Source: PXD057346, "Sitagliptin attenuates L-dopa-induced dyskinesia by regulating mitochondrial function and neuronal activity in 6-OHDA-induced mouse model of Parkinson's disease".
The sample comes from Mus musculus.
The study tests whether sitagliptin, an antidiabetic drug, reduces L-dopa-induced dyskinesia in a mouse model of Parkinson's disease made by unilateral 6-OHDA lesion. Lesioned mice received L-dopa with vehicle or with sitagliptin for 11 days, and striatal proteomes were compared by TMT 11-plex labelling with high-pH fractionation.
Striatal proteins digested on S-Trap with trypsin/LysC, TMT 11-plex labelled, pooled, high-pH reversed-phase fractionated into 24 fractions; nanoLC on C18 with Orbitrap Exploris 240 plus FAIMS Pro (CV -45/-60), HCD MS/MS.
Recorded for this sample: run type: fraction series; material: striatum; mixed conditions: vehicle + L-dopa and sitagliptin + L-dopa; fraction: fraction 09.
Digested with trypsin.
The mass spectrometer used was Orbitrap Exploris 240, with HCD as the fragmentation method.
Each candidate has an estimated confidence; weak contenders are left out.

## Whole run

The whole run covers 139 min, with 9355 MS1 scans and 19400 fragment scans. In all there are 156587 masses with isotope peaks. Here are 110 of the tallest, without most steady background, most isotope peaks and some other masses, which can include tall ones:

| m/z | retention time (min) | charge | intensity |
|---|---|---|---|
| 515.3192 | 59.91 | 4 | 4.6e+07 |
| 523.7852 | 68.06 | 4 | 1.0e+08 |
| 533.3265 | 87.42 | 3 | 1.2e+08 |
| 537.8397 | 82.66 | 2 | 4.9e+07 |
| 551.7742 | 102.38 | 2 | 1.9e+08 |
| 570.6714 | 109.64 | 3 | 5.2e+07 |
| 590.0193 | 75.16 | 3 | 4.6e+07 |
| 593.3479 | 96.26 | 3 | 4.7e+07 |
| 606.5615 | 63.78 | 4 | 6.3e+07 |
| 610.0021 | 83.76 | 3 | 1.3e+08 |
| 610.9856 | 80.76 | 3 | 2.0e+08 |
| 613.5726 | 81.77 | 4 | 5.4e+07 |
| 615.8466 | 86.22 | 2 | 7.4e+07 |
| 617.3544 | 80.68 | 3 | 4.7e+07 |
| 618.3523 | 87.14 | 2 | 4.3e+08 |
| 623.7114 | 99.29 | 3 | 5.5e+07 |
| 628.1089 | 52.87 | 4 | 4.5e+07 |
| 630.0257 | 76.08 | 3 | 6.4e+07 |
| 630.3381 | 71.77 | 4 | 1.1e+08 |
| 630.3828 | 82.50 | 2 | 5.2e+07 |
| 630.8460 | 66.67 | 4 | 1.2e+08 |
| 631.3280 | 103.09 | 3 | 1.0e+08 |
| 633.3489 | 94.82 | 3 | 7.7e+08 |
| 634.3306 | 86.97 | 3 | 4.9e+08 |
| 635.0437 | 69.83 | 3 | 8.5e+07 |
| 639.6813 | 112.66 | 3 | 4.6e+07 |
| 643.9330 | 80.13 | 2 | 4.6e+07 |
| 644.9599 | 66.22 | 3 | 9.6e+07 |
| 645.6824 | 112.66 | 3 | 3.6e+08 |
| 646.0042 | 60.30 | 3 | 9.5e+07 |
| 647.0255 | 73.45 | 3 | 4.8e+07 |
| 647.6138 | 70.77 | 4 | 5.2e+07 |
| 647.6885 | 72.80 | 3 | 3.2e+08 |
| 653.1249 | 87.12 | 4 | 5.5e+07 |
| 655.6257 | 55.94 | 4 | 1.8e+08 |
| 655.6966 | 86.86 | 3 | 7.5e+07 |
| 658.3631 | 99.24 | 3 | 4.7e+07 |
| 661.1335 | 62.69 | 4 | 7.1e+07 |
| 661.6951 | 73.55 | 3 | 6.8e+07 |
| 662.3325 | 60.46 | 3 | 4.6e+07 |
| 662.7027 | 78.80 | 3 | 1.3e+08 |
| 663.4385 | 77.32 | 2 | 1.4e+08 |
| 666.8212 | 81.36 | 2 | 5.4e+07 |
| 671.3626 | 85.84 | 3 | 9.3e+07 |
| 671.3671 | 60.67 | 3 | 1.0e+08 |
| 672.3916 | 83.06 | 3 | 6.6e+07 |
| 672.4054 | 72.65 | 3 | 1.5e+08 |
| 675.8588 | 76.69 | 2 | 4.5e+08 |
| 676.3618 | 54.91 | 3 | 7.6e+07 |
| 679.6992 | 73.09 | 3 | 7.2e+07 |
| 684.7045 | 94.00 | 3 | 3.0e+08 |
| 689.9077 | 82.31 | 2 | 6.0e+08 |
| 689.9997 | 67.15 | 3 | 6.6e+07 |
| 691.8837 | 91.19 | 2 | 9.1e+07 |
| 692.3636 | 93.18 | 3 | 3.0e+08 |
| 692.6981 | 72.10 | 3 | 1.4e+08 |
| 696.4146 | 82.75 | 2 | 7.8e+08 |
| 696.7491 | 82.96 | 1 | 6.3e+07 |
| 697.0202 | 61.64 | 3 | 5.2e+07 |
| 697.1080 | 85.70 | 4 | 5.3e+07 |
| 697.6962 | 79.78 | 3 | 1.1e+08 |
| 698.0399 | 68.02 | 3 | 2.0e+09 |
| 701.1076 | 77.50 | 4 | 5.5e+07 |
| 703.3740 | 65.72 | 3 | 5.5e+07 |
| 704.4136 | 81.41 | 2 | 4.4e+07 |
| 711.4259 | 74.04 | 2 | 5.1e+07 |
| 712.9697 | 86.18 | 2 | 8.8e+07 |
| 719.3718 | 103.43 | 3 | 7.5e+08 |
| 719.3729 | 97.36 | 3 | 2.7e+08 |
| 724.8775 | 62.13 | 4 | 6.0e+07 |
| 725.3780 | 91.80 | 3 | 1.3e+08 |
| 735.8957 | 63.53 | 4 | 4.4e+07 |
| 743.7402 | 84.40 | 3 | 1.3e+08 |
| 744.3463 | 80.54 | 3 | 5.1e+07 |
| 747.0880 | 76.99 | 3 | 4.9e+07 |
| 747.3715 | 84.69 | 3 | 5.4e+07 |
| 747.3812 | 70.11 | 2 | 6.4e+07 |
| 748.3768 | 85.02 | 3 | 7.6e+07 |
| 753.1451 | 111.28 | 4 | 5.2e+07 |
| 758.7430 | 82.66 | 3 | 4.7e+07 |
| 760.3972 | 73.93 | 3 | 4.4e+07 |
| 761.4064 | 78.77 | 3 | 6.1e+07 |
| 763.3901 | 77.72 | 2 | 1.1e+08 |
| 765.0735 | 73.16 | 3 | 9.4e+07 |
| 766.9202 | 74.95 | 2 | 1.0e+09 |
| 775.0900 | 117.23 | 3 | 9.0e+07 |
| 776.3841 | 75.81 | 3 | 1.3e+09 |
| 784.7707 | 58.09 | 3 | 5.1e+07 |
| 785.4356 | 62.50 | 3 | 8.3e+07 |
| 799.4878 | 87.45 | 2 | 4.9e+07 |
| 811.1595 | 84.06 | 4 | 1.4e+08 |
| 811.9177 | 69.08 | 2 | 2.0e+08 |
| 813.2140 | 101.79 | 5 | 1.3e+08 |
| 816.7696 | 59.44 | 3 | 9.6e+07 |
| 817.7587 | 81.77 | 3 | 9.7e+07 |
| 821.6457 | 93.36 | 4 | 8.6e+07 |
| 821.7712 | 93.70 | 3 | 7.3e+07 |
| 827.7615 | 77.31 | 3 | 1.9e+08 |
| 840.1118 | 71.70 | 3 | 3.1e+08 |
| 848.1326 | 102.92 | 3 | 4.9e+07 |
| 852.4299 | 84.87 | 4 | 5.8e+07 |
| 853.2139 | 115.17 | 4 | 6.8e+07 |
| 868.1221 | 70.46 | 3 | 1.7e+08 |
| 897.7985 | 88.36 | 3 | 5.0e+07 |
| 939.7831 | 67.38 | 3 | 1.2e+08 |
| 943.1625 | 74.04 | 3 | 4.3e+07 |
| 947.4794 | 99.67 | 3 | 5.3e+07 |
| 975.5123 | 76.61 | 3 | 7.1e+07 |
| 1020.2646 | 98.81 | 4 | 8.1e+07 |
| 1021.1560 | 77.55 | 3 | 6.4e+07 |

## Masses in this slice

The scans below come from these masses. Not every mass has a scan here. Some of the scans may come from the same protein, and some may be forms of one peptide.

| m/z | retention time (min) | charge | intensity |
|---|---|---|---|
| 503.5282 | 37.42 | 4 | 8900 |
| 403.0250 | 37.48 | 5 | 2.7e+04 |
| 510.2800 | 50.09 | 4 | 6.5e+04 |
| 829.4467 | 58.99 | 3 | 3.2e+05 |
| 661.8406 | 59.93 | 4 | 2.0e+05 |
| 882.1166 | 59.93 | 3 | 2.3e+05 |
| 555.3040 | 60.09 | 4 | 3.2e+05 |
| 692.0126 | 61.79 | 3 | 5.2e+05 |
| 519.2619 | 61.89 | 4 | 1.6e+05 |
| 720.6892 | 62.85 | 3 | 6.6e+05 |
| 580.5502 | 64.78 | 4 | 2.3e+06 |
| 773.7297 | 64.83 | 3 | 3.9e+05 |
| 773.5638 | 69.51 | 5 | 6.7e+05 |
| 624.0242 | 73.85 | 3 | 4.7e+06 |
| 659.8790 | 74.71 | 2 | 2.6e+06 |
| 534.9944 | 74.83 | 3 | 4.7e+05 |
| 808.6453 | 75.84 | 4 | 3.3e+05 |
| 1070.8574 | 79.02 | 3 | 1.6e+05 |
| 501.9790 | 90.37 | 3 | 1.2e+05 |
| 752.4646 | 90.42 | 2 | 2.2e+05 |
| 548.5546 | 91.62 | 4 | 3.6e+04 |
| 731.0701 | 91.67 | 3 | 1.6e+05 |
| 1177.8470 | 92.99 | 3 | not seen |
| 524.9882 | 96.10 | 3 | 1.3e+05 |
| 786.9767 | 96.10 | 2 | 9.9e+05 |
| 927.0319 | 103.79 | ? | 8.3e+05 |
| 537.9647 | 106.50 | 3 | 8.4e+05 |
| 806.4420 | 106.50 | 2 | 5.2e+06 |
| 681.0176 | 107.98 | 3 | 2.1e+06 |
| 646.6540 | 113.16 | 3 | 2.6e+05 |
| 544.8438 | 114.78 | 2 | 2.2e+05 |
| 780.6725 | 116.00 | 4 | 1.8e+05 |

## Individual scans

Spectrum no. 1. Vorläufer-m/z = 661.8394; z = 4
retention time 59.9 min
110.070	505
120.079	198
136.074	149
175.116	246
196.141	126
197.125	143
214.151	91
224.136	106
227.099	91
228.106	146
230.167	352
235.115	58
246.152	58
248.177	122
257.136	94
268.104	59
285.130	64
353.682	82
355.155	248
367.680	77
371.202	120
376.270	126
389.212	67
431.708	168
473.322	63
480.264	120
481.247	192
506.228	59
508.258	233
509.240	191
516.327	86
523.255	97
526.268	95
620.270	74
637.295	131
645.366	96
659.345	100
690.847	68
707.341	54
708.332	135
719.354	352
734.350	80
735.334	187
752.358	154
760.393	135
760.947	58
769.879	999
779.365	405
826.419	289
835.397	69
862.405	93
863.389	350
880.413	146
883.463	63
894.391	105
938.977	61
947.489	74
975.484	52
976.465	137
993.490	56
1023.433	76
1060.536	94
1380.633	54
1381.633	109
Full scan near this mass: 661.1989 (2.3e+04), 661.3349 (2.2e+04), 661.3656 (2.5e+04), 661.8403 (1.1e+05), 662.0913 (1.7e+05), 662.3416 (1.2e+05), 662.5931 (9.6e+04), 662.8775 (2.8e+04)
First choice: QLFHPEQLITGK(+229.16)EDAANNYAR
Confidence in the match: confident, 99%
Fragment ions: 110.070 imm. H, 120.079 imm. F, 136.074 imm. Y, 175.116 y1, 214.151 a2, 224.136 b2-18, 227.099 int PE, 230.167 whole tag, 235.115 int HP, 246.152 y2, 257.136 int FH-28, 285.130 int FH, 355.155 int PEQ, 367.680 b6-18^2, 371.202 b3-18, 389.212 b3, 431.708 b7-18^2, 506.228 y4-17, 508.258 b4-18, 509.240 b4-17, 516.327 int TGK(+229.16), 523.255 y4, 526.268 b4, 620.270 y5-17, 637.295 y5, 645.366 int TGK(+229.16)E, 659.345 int GK(+229.16)ED, 690.847 y10^2, 708.332 y6, 719.354 y11^2, 734.350 b6-18, 735.334 b6-17, 752.358 b6, 769.879 y12^2, 779.365 y7, 826.419 y13^2, 862.405 b7-18, 863.389 b7-17, 880.413 b7, 894.391 y8, 975.484 b8-18, 976.465 b8-17, 993.490 b8, 1023.433 y9

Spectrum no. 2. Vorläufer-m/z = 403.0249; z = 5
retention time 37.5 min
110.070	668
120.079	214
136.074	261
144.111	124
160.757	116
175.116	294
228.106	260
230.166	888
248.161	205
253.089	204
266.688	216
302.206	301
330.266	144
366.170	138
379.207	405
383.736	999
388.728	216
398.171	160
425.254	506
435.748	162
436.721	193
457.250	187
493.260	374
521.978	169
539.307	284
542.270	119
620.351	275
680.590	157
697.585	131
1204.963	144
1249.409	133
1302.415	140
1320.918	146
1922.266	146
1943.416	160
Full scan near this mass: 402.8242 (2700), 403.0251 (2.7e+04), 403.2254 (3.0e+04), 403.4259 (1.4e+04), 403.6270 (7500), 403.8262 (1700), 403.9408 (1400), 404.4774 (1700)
First choice: LDHK(+229.16)FDLM(+15.99)YAK(+229.16)R
Confidence in the match: confident, 99%
Fragment ions: 110.070 imm. H, 120.079 imm. F, 136.074 imm. Y, 175.116 y1, 230.166 whole tag, 266.688 y2^2, 302.206 y3^2, 366.170 b3, 383.736 y4^2, 425.254 y5-64^2, 435.748 b5^2, 457.250 y5^2, 493.260 b6^2, 620.351 int K(+229.16)FD

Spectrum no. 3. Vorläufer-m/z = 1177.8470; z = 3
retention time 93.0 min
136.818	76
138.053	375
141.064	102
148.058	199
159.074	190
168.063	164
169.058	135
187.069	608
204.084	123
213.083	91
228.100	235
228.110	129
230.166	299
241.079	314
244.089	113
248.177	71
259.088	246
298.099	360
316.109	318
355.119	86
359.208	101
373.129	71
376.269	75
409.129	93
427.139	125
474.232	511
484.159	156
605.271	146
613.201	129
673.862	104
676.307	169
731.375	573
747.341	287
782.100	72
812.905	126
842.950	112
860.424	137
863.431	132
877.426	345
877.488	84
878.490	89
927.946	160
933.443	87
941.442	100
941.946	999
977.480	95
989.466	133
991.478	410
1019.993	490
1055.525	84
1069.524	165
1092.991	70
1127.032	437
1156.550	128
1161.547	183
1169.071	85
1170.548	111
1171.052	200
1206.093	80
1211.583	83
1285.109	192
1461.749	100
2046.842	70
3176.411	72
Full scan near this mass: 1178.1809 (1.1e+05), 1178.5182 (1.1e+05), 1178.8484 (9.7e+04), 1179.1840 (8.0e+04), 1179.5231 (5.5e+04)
First choice: (+229.16)-EDMAALEK(+229.16)DYEEVGVDSVEGEGEEEGEE
Confidence in the match: confident, 99%
Fragment ions: 148.058 y1, 159.074 int EG-28, 169.058 int EG-18, 187.069 int EG, 230.166 whole tag, 244.089 int GEG, 259.088 y2-18, 316.109 y3-18, 359.208 b1, 373.129 int EGEG, 474.232 b2, 605.271 b3, 673.862 b8^2, 676.307 b4, 731.375 b9^2, 747.341 b5, 812.905 b10^2, 860.424 b6, 877.426 b11^2, 941.946 b12^2, 989.466 b7, 991.478 b13^2, 1019.993 b14^2, 1069.524 b15^2, 1127.032 b16^2, 1161.547 b17-18^2, 1170.548 b17^2, 1171.052 b17^2+i, 1461.749 b9

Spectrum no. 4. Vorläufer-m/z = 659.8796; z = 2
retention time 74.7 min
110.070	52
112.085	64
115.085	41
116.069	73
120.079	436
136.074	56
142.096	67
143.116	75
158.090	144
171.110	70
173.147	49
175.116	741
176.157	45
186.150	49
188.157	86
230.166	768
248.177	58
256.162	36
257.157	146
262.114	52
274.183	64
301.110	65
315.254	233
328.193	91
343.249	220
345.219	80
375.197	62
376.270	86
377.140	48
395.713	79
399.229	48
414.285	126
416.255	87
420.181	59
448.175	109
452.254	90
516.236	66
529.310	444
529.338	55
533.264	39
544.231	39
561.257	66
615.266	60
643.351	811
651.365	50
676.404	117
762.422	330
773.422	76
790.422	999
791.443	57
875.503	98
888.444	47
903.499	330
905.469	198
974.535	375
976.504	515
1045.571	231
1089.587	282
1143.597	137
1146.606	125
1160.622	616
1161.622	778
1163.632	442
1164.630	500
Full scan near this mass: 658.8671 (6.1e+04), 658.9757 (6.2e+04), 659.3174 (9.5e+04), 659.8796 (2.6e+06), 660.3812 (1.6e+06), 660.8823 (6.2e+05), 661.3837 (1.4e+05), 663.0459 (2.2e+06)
First choice: (+229.16)-LADNFIAAVR
Confidence in the match: confident, 99%
Fragment ions: 112.085 imm. R-17, 120.079 imm. F, 143.116 int AV-28, 158.090 y1-17, 171.110 int AV, 175.116 y1, 230.166 whole tag, 256.162 int IAA, 257.157 y2-17, 262.114 int NF, 274.183 y2, 301.110 int ADN, 315.254 a1, 328.193 y3-17, 343.249 b1, 345.219 y3, 375.197 int NFI, 377.140 int DNF, 399.229 y4-17, 414.285 b2, 416.255 y4, 448.175 int ADNF, 529.310 b3, 529.338 y5, 643.351 b4, 651.365 p-17^2, 676.404 y6, 762.422 a5, 773.422 y7-17, 790.422 b5, 875.503 a6, 888.444 y8-17, 903.499 b6, 905.469 y8, 974.535 b7, 976.504 y9, 1045.571 b8

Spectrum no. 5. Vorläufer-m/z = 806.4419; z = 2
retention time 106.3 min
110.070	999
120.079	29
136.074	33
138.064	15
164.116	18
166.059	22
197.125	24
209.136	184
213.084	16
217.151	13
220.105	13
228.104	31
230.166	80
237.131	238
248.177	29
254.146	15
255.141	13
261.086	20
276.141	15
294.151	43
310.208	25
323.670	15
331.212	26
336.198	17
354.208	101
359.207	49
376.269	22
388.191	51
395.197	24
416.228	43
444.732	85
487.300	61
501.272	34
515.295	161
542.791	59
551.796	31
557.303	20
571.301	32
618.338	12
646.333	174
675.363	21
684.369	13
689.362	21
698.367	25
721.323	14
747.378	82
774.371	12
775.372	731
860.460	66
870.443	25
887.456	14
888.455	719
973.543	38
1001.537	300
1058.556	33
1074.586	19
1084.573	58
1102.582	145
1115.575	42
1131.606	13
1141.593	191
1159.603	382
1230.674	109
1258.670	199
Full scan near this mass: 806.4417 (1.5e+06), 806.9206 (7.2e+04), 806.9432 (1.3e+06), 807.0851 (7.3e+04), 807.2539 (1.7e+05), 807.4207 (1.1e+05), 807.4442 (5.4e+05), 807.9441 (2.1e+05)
First choice: (+229.16)-EGVMELLTGVHVV
Confidence in the match: confident, 99%
Fragment ions: 110.070 imm. H, 209.136 int VH-28, 217.151 y2, 230.166 whole tag, 237.131 int VH, 261.086 int ME, 294.151 int GVH, 331.212 a1, 336.198 y3-18, 354.208 y3, 359.207 b1, 395.197 int TGVH, 416.228 b2, 487.300 a3, 515.295 b3, 618.338 y12-18^2, 646.333 b4, 689.362 b11-18^2, 698.367 b11^2, 747.378 a5, 775.372 b5, 860.460 a6, 870.443 b6-18, 888.455 b6, 973.543 a7, 1001.537 b7, 1074.586 a8, 1084.573 b8-18, 1102.582 b8, 1131.606 a9, 1141.593 b9-18, 1159.603 b9, 1230.674 a10, 1258.670 b10

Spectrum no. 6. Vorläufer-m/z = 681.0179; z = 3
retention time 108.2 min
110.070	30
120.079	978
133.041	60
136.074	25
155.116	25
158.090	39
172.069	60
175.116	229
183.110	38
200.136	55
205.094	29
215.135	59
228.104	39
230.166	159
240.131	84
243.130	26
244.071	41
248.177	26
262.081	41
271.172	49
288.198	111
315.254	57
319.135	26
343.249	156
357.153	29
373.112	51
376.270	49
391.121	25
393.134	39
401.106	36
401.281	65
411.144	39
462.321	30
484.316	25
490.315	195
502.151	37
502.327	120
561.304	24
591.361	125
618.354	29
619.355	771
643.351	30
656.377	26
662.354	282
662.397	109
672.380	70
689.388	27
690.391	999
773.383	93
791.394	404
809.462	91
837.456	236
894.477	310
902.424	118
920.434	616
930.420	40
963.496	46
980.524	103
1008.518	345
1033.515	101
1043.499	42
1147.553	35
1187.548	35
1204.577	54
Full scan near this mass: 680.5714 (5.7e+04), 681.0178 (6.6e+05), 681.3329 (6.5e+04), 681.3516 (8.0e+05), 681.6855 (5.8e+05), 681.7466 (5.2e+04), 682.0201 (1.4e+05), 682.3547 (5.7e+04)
First choice: (+229.16)-LFEAFGNIEEC(+57.02)TILR
Confidence in the match: confident, 99%
Fragment ions: 120.079 imm. F, 133.041 imm. C(cam), 158.090 y1-17, 172.069 int GN, 175.116 y1, 205.094 int FG, 215.135 int TI, 230.166 whole tag, 243.130 int IE, 244.071 int C(+57.02)T-18, 262.081 int C(+57.02)T, 271.172 y2-17, 288.198 y2, 315.254 a1, 319.135 int FGN, 343.249 b1, 373.112 int EC(+57.02)T-18, 391.121 int EC(+57.02)T, 401.281 y3, 462.321 a2, 484.316 y4-18, 490.315 b2, 502.327 y4, 591.361 a3, 619.355 b3, 662.354 y5, 662.397 a4, 672.380 b4-18, 690.391 b4, 773.383 y6-18, 791.394 y6, 809.462 a5, 837.456 b5, 894.477 b6, 902.424 y7-18, 920.434 y7, 980.524 a7, 1008.518 b7, 1033.515 y8, 1147.553 y9, 1187.548 y10-17, 1204.577 y10

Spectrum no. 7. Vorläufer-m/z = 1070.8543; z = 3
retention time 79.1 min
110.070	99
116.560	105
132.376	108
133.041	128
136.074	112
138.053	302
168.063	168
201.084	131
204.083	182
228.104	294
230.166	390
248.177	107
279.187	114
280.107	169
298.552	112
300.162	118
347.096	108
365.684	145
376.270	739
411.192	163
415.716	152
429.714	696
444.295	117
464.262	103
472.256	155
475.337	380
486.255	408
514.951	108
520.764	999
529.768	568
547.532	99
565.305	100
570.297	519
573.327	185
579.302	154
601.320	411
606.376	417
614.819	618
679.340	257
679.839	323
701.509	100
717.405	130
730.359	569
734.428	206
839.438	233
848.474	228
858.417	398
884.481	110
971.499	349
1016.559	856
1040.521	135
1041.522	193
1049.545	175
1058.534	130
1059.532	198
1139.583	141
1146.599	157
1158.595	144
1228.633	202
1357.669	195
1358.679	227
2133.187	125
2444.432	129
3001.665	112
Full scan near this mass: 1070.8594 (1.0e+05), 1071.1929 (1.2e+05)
First choice: (+229.16)-AYHEQLSVAEITN(+0.98)AC(+57.02)FEPANQMVK(+229.16) picked at isotope +1
Confidence in the match: fairly confident, 90%
Fragment ions: 110.070 imm. H, 133.041 imm. C(cam), 136.074 imm. Y, 201.084 int AE, 230.166 whole tag, 347.096 int N(+0.98)AC(+57.02), 365.684 b4^2, 376.270 y1, 411.192 int PANQ, 429.714 b5^2, 464.262 b2, 475.337 y2, 486.255 b6^2, 520.764 b7-18^2, 529.768 b7^2, 570.297 b8-18^2, 573.327 a3, 579.302 b8^2, 601.320 b3, 606.376 y3, 614.819 b9^2, 679.340 b10^2, 679.839 b10^2+i, 717.405 y4-17, 730.359 b4, 734.428 y4, 848.474 y5, 858.417 b5, 971.499 b6, 1016.559 y7, 1040.521 b7-18, 1041.522 b7-18+i, 1058.534 b7, 1059.532 b7+i, 1139.583 b8-18, 1228.633 b9, 1357.669 b10, 1358.679 b10+i

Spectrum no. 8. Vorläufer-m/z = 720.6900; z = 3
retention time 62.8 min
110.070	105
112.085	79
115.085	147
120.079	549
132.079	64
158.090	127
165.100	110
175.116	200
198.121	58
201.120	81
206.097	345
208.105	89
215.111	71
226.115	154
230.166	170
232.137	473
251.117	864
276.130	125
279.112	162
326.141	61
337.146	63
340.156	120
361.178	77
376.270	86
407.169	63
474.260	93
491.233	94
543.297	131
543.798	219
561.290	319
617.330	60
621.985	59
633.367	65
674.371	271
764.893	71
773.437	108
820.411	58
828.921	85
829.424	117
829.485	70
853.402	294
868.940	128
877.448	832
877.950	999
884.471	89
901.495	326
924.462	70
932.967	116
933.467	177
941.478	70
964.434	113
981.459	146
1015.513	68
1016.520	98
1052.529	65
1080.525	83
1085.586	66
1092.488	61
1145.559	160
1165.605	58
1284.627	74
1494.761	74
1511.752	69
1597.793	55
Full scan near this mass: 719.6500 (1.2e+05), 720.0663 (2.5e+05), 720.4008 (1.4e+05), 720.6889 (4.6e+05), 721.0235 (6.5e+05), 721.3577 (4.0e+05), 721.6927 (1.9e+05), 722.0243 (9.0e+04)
First choice: MFQPQNLREDQVLSLEGR
Confidence in the match: confident, 99%
Fragment ions: 112.085 imm. R-17, 120.079 imm. F, 158.090 y1-17, 175.116 y1, 198.121 int QP-28, 201.120 int LS, 215.111 y2-17, 226.115 int QP, 232.137 y2, 251.117 a2, 276.130 int FQ, 279.112 b2, 340.156 int PQN, 361.178 y3, 407.169 b3, 474.260 y4, 561.290 y5, 674.371 y6, 764.893 y13^2, 773.437 y7, 820.411 y14-17^2, 828.921 y14^2, 829.424 y14^2+i, 868.940 y15-17^2, 877.448 y15^2, 877.950 y15^2+i, 884.471 y8-17, 901.495 y8, 932.967 y16-17^2, 933.467 y16-17^2+i, 941.478 y16^2, 1016.520 y9, 1080.525 p^2, 1145.559 y10, 1284.627 y11-17, 1511.752 y13-17

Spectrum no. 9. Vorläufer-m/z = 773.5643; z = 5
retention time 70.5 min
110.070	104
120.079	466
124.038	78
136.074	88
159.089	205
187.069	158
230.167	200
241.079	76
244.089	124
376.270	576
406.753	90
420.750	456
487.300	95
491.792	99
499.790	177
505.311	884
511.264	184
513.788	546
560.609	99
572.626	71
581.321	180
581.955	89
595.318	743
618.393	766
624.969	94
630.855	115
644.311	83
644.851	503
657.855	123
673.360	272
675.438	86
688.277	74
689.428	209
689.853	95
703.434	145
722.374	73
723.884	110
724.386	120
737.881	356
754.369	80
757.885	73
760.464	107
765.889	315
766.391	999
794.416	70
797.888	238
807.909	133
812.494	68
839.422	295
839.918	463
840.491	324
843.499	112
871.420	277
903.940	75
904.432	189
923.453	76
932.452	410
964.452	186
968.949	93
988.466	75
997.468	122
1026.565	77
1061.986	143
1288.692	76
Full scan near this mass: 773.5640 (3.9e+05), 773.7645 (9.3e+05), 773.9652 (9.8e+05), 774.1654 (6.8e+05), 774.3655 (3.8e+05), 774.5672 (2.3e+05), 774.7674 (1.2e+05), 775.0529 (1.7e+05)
First choice: (+229.16)-RAFVHWYVGEGM(+15.99)EEGEFSEAREDM(+15.99)AALEK(+229.16)
Confidence in the match: confident, 99%
Fragment ions: 110.070 imm. H, 120.079 imm. F, 136.074 imm. Y, 159.089 imm. W, 187.069 int GE, 230.167 whole tag, 244.089 int GEG, 376.270 y1, 420.750 b5^2, 487.300 y2-18, 505.311 y2, 511.264 b11^3, 513.788 b6^2, 595.318 b7^2, 618.393 y3, 644.851 b8^2, 657.855 y10-64^2, 673.360 b9^2, 675.438 a4, 689.428 y4, 689.853 y10^2, 703.434 b4, 722.374 y11-64^2, 737.881 b10^2, 754.369 y11^2, 757.885 b11-17^2, 760.464 y5, 765.889 y12-64^2, 766.391 b11^2, 797.888 y12^2, 812.494 a5, 839.422 y13-64^2, 839.918 y13-64^2+i, 840.491 b5, 843.499 y6-64, 871.420 y13^2, 904.432 b13^2, 932.452 y15-64^2, 964.452 y15^2, 968.949 b14^2, 997.468 b15^2, 1026.565 b6, 1061.986 b16^2, 1288.692 b8

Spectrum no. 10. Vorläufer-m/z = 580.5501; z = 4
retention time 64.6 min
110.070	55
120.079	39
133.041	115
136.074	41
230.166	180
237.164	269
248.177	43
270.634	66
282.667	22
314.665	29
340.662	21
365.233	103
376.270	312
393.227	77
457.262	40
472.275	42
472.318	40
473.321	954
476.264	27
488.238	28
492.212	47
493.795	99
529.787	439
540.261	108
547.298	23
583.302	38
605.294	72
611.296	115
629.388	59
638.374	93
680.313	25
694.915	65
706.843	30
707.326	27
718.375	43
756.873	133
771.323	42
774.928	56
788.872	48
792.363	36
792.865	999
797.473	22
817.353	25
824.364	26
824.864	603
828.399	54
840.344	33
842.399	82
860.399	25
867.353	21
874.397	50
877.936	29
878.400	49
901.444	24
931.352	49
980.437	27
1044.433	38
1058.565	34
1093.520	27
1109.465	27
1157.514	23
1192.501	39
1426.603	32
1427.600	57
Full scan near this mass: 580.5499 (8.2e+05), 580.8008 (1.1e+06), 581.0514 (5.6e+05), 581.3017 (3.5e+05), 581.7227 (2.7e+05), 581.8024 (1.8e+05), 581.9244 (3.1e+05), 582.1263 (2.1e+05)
First choice: (+229.16)-YM(+15.99)AC(+57.02)C(+57.02)LLYRGDVVPK(+229.16)
Confidence in the match: confident, 99%
Fragment ions: 133.041 imm. C(cam), 136.074 imm. Y, 230.166 whole tag, 237.164 y2^2, 365.233 a1, 376.270 y1, 393.227 b1, 473.321 y2, 476.264 b2-64, 492.212 int YRGD, 540.261 b2, 547.298 b3-64, 583.302 a3, 611.296 b3, 638.374 y9^2, 694.915 y10^2, 707.326 b4-64, 771.323 b4, 774.928 y11^2, 824.864 b11^2, 867.353 b5-64, 874.397 b12^2, 931.352 b5, 980.437 b6-64, 1044.433 b6, 1093.520 b7-64, 1157.514 b7

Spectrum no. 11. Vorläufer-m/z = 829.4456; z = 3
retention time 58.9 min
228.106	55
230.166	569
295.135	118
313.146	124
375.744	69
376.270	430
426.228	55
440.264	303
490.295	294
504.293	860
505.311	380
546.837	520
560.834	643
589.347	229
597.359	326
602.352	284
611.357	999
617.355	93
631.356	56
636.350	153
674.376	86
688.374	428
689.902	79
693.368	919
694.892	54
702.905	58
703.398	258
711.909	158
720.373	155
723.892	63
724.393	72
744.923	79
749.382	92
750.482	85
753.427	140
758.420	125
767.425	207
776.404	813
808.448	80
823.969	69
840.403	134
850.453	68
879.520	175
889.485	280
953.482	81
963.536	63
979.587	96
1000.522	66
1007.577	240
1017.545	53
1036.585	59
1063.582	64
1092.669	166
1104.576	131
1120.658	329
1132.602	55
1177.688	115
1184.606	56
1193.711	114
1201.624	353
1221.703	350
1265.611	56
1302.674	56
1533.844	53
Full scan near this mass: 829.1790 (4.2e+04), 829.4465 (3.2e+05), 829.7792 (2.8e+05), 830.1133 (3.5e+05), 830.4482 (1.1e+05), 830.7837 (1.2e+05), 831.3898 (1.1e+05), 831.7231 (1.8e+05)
First choice: (+229.16)-YK(+229.16)EQLTPSQLM(+15.99)GMEK(+229.16)
Confidence in the match: confident, 99%
Fragment ions: 230.166 whole tag, 295.135 int PSQ-18, 313.146 int PSQ, 375.744 b2^2, 376.270 y1, 426.228 int PSQL, 440.264 b3^2, 504.293 b4^2, 505.311 y2, 560.834 b5^2, 602.352 b6-18^2, 611.357 b6^2, 636.350 y3, 693.368 y4, 703.398 b8^2, 750.482 b2, 758.420 b9-18^2, 767.425 b9^2, 776.404 y5-64, 823.969 b10^2, 840.403 y5, 879.520 b3, 889.485 y6-64, 953.482 y6, 979.587 a4, 1007.577 b4, 1017.545 y7-64, 1092.669 a5, 1104.576 y8-64, 1120.658 b5, 1193.711 a6, 1201.624 y9-64, 1221.703 b6, 1302.674 y10-64, 1533.844 b9

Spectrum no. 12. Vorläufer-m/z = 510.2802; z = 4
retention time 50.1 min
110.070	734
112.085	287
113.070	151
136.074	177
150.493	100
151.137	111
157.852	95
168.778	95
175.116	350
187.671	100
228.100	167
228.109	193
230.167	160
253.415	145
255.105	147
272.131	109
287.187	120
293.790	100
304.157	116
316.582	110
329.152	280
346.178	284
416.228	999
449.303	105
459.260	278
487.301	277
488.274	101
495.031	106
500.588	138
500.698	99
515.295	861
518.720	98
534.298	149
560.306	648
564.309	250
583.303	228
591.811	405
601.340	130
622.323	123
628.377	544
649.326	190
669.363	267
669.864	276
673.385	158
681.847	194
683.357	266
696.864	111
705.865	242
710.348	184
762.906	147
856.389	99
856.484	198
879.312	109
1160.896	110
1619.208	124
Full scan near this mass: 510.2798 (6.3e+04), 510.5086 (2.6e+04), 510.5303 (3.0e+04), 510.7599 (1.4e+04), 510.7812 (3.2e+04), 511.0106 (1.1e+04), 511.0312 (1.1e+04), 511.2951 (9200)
First choice: (+229.16)-GEVLLDDRTHLTIGNR
Confidence in the match: confident, 99%
Fragment ions: 110.070 imm. H, 112.085 imm. R-17, 175.116 y1, 230.167 whole tag, 272.131 y2-17, 287.187 b1, 329.152 y3-17, 346.178 y3, 416.228 b2, 459.260 y4, 487.301 a3, 515.295 b3, 534.298 y9^2, 560.306 y5, 564.309 b8^2, 583.303 y10-17^2, 591.811 y10^2, 628.377 b4, 649.326 y11^2, 673.385 y6, 683.357 b10^2, 696.864 y12-18^2, 705.865 y12^2, 856.484 b6

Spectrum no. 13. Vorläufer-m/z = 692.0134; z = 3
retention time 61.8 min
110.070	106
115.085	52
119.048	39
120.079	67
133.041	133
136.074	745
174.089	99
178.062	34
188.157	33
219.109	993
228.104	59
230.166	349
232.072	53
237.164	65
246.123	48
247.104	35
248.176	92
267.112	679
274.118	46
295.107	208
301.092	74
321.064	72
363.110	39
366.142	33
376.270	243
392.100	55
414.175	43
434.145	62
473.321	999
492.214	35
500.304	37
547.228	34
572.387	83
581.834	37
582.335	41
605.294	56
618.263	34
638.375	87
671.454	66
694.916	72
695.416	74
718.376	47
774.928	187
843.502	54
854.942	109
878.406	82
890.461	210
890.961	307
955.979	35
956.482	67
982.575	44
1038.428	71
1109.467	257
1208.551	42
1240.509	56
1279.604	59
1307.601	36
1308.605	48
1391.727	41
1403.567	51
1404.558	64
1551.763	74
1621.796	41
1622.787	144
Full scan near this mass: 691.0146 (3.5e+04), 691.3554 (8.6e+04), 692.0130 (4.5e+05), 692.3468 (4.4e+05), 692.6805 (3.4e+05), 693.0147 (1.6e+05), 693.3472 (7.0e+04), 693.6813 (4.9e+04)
Relative to scan 10, this peptide measures about 245.15 Da lighter. The peaks in common include scan 10's y1, y2, y2^2, y9^2, y10^2 and y11^2. Shifted by that mass: that scan's b2 to 295.107, b3 to 366.142.
First choice: YMAC(+57.02)C(+57.02)LLYRGDVVPK(+229.16)
Confidence in the match: confident, 99%
Fragment ions: 133.041 imm. C(cam), 136.074 imm. Y, 230.166 whole tag, 232.072 int AC(+57.02), 237.164 y2^2, 246.123 int C(+57.02)L-28, 267.112 a2, 274.118 int C(+57.02)L, 295.107 b2, 321.064 int C(+57.02)C(+57.02), 363.110 int MAC(+57.02), 366.142 b3, 376.270 y1, 392.100 int AC(+57.02)C(+57.02), 434.145 int C(+57.02)C(+57.02)L, 473.321 y2, 492.214 int YRGD, 500.304 y7^2, 547.228 int C(+57.02)C(+57.02)LL, 572.387 y3, 581.834 y8^2, 582.335 y8^2+i, 638.375 y9^2, 671.454 y4, 694.916 y10^2, 695.416 y10^2+i, 774.928 y11^2, 843.502 y6, 854.942 y12^2, 890.461 y13^2, 890.961 y13^2+i, 955.979 y14^2, 956.482 y14^2+i, 982.575 y7-17, 1403.567 b11

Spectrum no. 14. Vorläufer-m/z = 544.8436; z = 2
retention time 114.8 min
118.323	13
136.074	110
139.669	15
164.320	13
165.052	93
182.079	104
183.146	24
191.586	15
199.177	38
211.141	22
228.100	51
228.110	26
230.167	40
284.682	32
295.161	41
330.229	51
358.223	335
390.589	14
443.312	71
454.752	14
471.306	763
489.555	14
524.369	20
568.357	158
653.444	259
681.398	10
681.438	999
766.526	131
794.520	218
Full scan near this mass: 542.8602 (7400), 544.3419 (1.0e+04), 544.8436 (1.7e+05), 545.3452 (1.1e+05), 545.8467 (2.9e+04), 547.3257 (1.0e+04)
First choice: (+229.16)-QLPLLLY
Confidence in the match: fairly confident, 90%
Other candidates: (+229.16)-QLPILLY, doubtful, 10%
Mass alone cannot separate the I and L versions.
Fragment ions (best match): 136.074 imm. Y, 182.079 y1, 183.146 int LP-28, 211.141 int LP, 230.167 whole tag, 295.161 y2, 330.229 a1, 358.223 b1, 443.312 a2, 471.306 b2, 568.357 b3, 653.444 a4, 681.438 b4, 766.526 a5, 794.520 b5

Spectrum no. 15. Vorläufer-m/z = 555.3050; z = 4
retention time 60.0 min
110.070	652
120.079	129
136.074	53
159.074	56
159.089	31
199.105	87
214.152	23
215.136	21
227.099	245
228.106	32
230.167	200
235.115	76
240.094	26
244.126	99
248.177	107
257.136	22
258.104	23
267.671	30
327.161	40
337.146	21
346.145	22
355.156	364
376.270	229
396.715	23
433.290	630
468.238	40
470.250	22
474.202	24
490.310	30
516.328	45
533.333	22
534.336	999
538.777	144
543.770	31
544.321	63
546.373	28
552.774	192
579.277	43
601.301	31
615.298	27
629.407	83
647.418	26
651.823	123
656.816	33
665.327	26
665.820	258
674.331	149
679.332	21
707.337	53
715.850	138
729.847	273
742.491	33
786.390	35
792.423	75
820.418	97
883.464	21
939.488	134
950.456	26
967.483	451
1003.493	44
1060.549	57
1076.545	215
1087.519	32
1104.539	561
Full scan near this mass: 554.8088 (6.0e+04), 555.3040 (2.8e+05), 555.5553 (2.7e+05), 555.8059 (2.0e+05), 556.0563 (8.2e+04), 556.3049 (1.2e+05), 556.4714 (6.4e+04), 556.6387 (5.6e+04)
First choice: TGTYRQLFHPEQLITGK(+229.16)
Confidence in the match: confident, 99%
Fragment ions: 110.070 imm. H, 120.079 imm. F, 136.074 imm. Y, 159.074 b2, 199.105 int PE-28, 215.136 int IT, 227.099 int PE, 230.167 whole tag, 235.115 int HP, 240.094 int EQ-18, 258.104 int EQ, 267.671 y3^2, 337.146 int PEQ-18, 355.156 int PEQ, 376.270 y1, 433.290 y2, 468.238 int PEQL, 516.328 y3-18, 534.336 y3, 543.770 b9-18^2, 552.774 b9^2, 579.277 b5, 601.301 b10^2, 629.407 y4-18, 647.418 y4, 656.816 b11-18^2, 665.820 b11^2, 707.337 b6, 729.847 b12^2, 742.491 y5-18, 786.390 b13^2, 792.423 a7, 820.418 b7, 939.488 a8, 950.456 b8-17, 967.483 b8, 1076.545 a9, 1087.519 b9-17, 1104.539 b9

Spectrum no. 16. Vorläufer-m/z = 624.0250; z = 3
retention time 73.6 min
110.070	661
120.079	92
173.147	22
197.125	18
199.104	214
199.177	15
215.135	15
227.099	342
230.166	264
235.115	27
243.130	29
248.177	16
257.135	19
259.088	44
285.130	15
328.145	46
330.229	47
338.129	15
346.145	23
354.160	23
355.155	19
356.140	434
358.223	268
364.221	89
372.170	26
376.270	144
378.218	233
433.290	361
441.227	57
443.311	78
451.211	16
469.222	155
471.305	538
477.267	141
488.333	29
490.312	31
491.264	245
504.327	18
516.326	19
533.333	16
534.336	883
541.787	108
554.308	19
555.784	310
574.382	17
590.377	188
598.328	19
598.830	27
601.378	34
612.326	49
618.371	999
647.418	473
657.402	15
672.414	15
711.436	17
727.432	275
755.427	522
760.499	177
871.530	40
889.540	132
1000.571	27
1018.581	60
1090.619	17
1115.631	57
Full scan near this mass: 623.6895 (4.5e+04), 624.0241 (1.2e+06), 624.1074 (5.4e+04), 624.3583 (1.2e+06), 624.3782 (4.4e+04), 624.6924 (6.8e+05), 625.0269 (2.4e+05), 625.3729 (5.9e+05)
Relative to scan 15, this peptide measures about 348.14 Da lighter. Recurring here: scan 15's y1, y2, y3 and y4. Shifted by that mass, divided by the ion's charge: that scan's b12^2 to 555.784 (b7^2 here), b13^2 to 612.326 (b8^2 here).
First choice: (+229.16)-QLFHPEQ(+0.98)LITGK(+229.16)
Confidence in the match: confident, 99%
Fragment ions: 110.070 imm. H, 120.079 imm. F, 197.125 int IT-18, 199.104 int PE-28, 215.135 int IT, 227.099 int PE, 230.166 whole tag, 235.115 int HP, 243.130 int Q(+0.98)L, 257.135 int FH-28, 259.088 int EQ(+0.98), 285.130 int FH, 330.229 a1, 338.129 int PEQ(+0.98)-18, 354.160 int EQ(+0.98)L-18, 356.140 int PEQ(+0.98), 358.223 b1, 372.170 int EQ(+0.98)L, 376.270 y1, 378.218 b4^2, 433.290 y2, 443.311 a2, 469.222 int PEQ(+0.98)L, 471.305 b2, 491.264 b6^2, 516.326 y3-18, 534.336 y3, 555.784 b7^2, 590.377 a3, 612.326 b8^2, 618.371 b3, 647.418 y4, 727.432 a4, 755.427 b4, 760.499 y5, 871.530 y6-18, 889.540 y6, 1000.571 y7-18, 1018.581 y7, 1115.631 y8

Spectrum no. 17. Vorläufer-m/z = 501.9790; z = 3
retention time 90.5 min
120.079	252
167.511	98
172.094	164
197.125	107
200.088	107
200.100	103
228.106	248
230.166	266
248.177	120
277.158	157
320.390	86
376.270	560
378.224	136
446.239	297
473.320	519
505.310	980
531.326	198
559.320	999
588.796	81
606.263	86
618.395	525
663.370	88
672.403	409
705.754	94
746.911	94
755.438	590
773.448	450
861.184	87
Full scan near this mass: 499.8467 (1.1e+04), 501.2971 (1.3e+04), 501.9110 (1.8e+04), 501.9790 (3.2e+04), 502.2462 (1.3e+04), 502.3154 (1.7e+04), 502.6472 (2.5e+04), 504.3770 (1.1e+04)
First choice: (+229.16)-ESLITLIEK(+229.16)
Confidence in the match: confident, 99%
Fragment ions: 230.166 whole tag, 376.270 y1, 446.239 b2, 505.310 y2, 531.326 a3, 559.320 b3, 618.395 y3, 672.403 b4, 755.438 b5-18, 773.448 b5

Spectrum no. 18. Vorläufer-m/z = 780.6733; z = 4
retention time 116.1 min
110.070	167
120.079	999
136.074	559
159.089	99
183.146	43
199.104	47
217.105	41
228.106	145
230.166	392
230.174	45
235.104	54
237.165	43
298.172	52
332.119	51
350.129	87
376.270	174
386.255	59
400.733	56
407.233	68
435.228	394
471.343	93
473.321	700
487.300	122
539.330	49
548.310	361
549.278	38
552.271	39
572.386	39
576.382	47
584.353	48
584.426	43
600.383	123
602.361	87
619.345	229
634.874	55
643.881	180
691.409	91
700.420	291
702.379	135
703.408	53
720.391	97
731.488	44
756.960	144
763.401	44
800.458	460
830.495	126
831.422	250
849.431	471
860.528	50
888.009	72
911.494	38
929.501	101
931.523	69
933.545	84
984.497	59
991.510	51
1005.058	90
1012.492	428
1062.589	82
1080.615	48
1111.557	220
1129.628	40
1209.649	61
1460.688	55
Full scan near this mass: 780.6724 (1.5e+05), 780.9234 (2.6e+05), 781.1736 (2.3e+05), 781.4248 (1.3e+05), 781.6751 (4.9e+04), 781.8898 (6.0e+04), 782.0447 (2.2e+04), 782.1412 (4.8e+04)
First choice: (+42.01)-AIAHLATEYVFSDFLLK(+229.16)EPTEPK(+229.16)
Confidence in the match: confident, 99%
Fragment ions: 110.070 imm. H, 120.079 imm. F, 136.074 imm. Y, 199.104 int PT, 230.166 whole tag, 235.104 int FS, 237.165 y2^2, 298.172 b3, 332.119 int FSD-18, 350.129 int FSD, 376.270 y1, 400.733 y5^2, 407.233 a4, 435.228 b4, 471.343 int LK(+229.16), 473.321 y2, 487.300 int K(+229.16)E, 548.310 b5, 584.353 y3-18, 584.426 int LLK(+229.16), 600.383 int LK(+229.16)E, 602.361 y3, 619.345 b6, 634.874 y7-18^2, 643.881 y7^2, 691.409 y8-18^2, 700.420 y8^2, 702.379 b7-18, 703.408 y4, 720.391 b7, 731.488 int FLLK(+229.16), 756.960 y9^2, 800.458 y5, 830.495 y10^2, 831.422 b8-18, 849.431 b8, 888.009 y11^2, 911.494 y6-18, 929.501 y6, 931.523 y12^2, 984.497 a9, 1005.058 y13^2, 1012.492 b9, 1111.557 b10, 1460.688 b13

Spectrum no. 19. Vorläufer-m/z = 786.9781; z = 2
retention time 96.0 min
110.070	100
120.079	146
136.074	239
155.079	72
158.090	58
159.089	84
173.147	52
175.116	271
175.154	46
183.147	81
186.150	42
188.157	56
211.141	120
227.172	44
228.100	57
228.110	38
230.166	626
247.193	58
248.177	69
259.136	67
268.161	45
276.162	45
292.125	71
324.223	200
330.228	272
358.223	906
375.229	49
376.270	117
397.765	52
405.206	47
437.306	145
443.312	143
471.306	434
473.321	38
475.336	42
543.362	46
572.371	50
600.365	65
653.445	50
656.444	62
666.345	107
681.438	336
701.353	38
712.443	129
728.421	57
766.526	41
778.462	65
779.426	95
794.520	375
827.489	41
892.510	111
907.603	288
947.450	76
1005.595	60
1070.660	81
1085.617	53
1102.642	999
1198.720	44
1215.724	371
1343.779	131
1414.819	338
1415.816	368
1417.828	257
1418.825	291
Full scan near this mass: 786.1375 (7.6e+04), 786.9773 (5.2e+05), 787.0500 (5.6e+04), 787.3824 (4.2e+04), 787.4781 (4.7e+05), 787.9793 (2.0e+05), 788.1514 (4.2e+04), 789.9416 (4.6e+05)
Against scan 14, the neutral mass is about 484.27 Da heavier. Shared peaks include scan 14's b1, b2, b4 and b5. Shifted by that mass: that scan's y1 to 666.345 (y5 here), y2 to 779.426 (y6 here).
First choice: (+229.16)-QLPLLLYQVTR
Confidence in the match: confident, 99%
Fragment ions: 136.074 imm. Y, 158.090 y1-17, 175.116 y1, 183.147 int LP-28, 211.141 int LP, 227.172 int LL, 230.166 whole tag, 259.136 y2-17, 276.162 y2, 292.125 int YQ, 324.223 int LPL, 330.228 a1, 358.223 b1, 375.229 y3, 405.206 int LYQ, 437.306 int LPLL, 443.312 a2, 471.306 b2, 600.365 int PLLLY, 653.445 a4, 666.345 y5, 681.438 b4, 728.421 int PLLLYQ, 766.526 a5, 778.462 p-17^2, 779.426 y6, 794.520 b5, 892.510 y7, 907.603 b6, 1005.595 y8, 1070.660 b7, 1085.617 y9-17, 1102.642 y9, 1198.720 b8, 1215.724 y10

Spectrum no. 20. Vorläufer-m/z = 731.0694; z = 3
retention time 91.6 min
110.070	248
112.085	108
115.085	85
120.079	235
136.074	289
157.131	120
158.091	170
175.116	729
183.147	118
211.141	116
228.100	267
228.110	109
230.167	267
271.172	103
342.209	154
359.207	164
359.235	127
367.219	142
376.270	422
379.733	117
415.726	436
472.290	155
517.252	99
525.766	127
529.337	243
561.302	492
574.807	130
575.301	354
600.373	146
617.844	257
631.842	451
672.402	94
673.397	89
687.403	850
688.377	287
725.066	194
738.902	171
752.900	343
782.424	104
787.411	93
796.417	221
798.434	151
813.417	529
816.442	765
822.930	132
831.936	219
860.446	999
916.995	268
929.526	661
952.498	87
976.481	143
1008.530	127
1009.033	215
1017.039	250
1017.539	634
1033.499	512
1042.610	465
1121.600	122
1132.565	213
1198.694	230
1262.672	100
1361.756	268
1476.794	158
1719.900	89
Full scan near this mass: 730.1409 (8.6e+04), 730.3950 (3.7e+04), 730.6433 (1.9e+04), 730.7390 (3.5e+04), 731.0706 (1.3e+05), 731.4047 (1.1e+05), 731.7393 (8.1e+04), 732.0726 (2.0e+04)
First choice: (+229.16)-Q(+0.98)ISRDYGVLLESAGIALR
Confidence in the match: confident, 99%
Fragment ions: 112.085 imm. R-17, 136.074 imm. Y, 158.091 y1-17, 175.116 y1, 230.167 whole tag, 271.172 y2-17, 342.209 y3-17, 359.207 b1, 359.235 y3, 415.726 b5^2, 472.290 b2, 517.252 b7-17^2, 525.766 b7^2, 529.337 y5, 575.301 b8^2, 600.373 y6, 631.842 b9^2, 687.403 y7, 688.377 b10^2, 725.066 p-18^3, 738.902 y14^2, 752.900 b11^2, 787.411 b12-18^2, 796.417 b12^2, 798.434 y8-18, 813.417 b5-17, 816.442 y8, 822.930 b13-18^2, 831.936 b13^2, 860.446 b14^2, 916.995 b15^2, 929.526 y9, 952.498 b16^2, 976.481 b6-17, 1033.499 b7-17, 1042.610 y10, 1132.565 b8-17, 1198.694 y12, 1262.672 b9, 1361.756 y13, 1476.794 y14, 1719.900 b14

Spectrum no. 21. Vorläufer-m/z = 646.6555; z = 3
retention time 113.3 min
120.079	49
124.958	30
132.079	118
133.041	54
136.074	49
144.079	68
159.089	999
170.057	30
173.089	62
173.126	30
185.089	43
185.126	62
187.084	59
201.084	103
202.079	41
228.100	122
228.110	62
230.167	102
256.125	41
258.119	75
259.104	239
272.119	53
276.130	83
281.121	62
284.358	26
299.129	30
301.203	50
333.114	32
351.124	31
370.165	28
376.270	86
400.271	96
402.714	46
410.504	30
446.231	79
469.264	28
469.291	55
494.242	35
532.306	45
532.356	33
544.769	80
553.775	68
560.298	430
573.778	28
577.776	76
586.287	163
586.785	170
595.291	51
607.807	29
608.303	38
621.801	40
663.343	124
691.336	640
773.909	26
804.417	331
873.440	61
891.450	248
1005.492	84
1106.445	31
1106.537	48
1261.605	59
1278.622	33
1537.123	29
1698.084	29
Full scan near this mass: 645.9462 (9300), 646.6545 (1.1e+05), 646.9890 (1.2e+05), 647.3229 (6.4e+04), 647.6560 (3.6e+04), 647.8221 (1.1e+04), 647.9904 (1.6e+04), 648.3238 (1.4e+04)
First choice: (+229.16)-AVC(+57.02)MLSNTTAIAEAWA
Confidence in the match: fairly confident, 90%
Fragment ions: 133.041 imm. C(cam), 159.089 imm. W, 173.089 int TA, 185.126 int AI, 201.084 int AE, 202.079 int SN, 230.167 whole tag, 258.119 y2-18, 272.119 int AEA, 276.130 y2, 301.203 b1, 400.271 b2, 532.306 a3, 560.298 b3, 663.343 a4, 691.336 b4, 804.417 b5, 873.440 b6-18, 891.450 b6, 1005.492 b7, 1106.537 b8, 1278.622 b10

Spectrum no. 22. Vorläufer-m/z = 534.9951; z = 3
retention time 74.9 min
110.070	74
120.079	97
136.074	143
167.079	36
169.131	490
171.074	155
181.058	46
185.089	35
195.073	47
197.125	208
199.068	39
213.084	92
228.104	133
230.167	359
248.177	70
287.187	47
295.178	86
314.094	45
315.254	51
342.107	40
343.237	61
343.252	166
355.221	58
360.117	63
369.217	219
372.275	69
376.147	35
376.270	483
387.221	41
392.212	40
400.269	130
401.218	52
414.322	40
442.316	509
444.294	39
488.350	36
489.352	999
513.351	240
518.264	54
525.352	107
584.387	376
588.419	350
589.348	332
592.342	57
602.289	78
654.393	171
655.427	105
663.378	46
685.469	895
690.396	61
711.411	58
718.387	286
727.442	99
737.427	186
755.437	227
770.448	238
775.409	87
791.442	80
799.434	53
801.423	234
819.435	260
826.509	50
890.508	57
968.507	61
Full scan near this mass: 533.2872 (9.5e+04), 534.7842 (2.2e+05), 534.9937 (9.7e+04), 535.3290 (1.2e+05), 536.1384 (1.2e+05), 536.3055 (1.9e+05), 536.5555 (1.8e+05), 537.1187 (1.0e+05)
First choice: (+229.16)-IVM(+15.99)ETVPVLK(+229.16)
Confidence in the match: confident, 99%
Fragment ions: 169.131 int VP-28, 197.125 int VP, 230.167 whole tag, 315.254 a1, 343.237 y4^2, 343.252 b1, 376.147 int VM(+15.99)E, 376.270 y1, 414.322 a2, 442.316 b2, 489.352 y2, 525.352 b3-64, 588.419 y3, 589.348 b3, 654.393 b4-64, 685.469 y4, 690.396 a4, 718.387 b4, 755.437 b5-64, 791.442 a5, 801.423 b5-18, 819.435 b5

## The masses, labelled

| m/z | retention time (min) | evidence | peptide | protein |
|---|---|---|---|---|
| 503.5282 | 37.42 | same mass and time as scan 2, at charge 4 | LDHK(+229.16)FDLM(+15.99)YAK(+229.16)R | Tuba1a (or a close relative) |
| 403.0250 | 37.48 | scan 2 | LDHK(+229.16)FDLM(+15.99)YAK(+229.16)R | Tuba1a (or a close relative) |
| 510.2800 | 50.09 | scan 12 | (+229.16)-GEVLLDDRTHLTIGNR | Pars2 |
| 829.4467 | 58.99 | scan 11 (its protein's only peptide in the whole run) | (+229.16)-YK(+229.16)EQLTPSQLM(+15.99)GMEK(+229.16) | Tfam (rests on one peptide) |
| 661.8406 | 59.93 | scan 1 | QLFHPEQLITGK(+229.16)EDAANNYAR | Tuba1a (or a close relative) |
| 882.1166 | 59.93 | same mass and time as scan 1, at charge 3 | QLFHPEQLITGK(+229.16)EDAANNYAR | Tuba1a (or a close relative) |
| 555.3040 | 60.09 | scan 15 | TGTYRQLFHPEQLITGK(+229.16) | Tuba1a (or a close relative) |
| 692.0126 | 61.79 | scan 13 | YMAC(+57.02)C(+57.02)LLYRGDVVPK(+229.16) | Tuba1a (or a close relative) |
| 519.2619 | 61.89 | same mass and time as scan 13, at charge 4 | YMAC(+57.02)C(+57.02)LLYRGDVVPK(+229.16) | Tuba1a (or a close relative) |
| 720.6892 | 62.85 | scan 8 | MFQPQNLREDQVLSLEGR | Pars2 |
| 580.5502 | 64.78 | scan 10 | (+229.16)-YM(+15.99)AC(+57.02)C(+57.02)LLYRGDVVPK(+229.16) | Tuba1a (or a close relative) |
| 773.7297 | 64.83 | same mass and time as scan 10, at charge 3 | (+229.16)-YM(+15.99)AC(+57.02)C(+57.02)LLYRGDVVPK(+229.16) | Tuba1a (or a close relative) |
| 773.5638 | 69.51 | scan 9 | (+229.16)-RAFVHWYVGEGM(+15.99)EEGEFSEAREDM(+15.99)AALEK(+229.16) | Tuba1a (or a close relative) |
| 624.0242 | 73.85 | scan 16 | (+229.16)-QLFHPEQ(+0.98)LITGK(+229.16) | Tuba1a (or a close relative) |
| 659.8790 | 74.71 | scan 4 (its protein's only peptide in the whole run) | (+229.16)-LADNFIAAVR | Lrfn3 (rests on one peptide) |
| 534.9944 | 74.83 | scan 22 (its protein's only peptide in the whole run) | (+229.16)-IVM(+15.99)ETVPVLK(+229.16) | Ikbkg (rests on one peptide) |
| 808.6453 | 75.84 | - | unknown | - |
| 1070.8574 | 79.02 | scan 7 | (+229.16)-AYHEQLSVAEITN(+0.98)AC(+57.02)FEPANQMVK(+229.16) picked at isotope +1 | Tuba1a (or a close relative) |
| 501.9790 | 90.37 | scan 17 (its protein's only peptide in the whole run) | (+229.16)-ESLITLIEK(+229.16) | Cpd (rests on one peptide) |
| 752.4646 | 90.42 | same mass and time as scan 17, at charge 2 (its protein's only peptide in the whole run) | (+229.16)-ESLITLIEK(+229.16) | Cpd (rests on one peptide) |
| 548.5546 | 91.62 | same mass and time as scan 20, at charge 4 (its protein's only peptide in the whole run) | (+229.16)-Q(+0.98)ISRDYGVLLESAGIALR | Prdx3 (rests on one peptide) |
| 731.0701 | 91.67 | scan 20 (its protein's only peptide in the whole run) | (+229.16)-Q(+0.98)ISRDYGVLLESAGIALR | Prdx3 (rests on one peptide) |
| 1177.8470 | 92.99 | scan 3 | (+229.16)-EDMAALEK(+229.16)DYEEVGVDSVEGEGEEEGEE | Tuba1a (or a close relative) |
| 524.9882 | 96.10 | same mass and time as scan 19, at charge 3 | (+229.16)-QLPLLLYQVTR | Pars2 |
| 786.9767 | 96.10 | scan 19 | (+229.16)-QLPLLLYQVTR | Pars2 |
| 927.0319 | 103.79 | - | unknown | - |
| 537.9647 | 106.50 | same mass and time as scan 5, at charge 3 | (+229.16)-EGVMELLTGVHVV | Pars2 |
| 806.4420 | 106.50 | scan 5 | (+229.16)-EGVMELLTGVHVV | Pars2 |
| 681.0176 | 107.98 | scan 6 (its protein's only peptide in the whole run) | (+229.16)-LFEAFGNIEEC(+57.02)TILR | Celf4 (rests on one peptide) |
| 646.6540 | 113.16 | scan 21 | (+229.16)-AVC(+57.02)MLSNTTAIAEAWA | Tuba1a (or a close relative) |
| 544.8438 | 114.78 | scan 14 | (+229.16)-QLPLLLY | Pars2 (or a close relative) |
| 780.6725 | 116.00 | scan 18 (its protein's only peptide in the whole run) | (+42.01)-AIAHLATEYVFSDFLLK(+229.16)EPTEPK(+229.16) | Panx1 (rests on one peptide) |

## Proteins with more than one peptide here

- Scans 1, 2, 3, 7, 9, 10, 13, 15, 16 and 21: 9 peptides of Tubulin alpha-1A chain (Tuba1a, P68369). These scans cover residues 80-105, 281-304, 312-326, 374-389 and 391-450 of its 451 residues. Each could also come from a close relative.
- Scans 5, 8, 12, 14 and 19: 5 peptides of Probable proline--tRNA ligase, mitochondrial (Pars2, Q8CFI5). These scans cover residues 45-62, 176-186, 406-421 and 463-475 of its 475 residues. 1 of the peptides could also come from a close relative.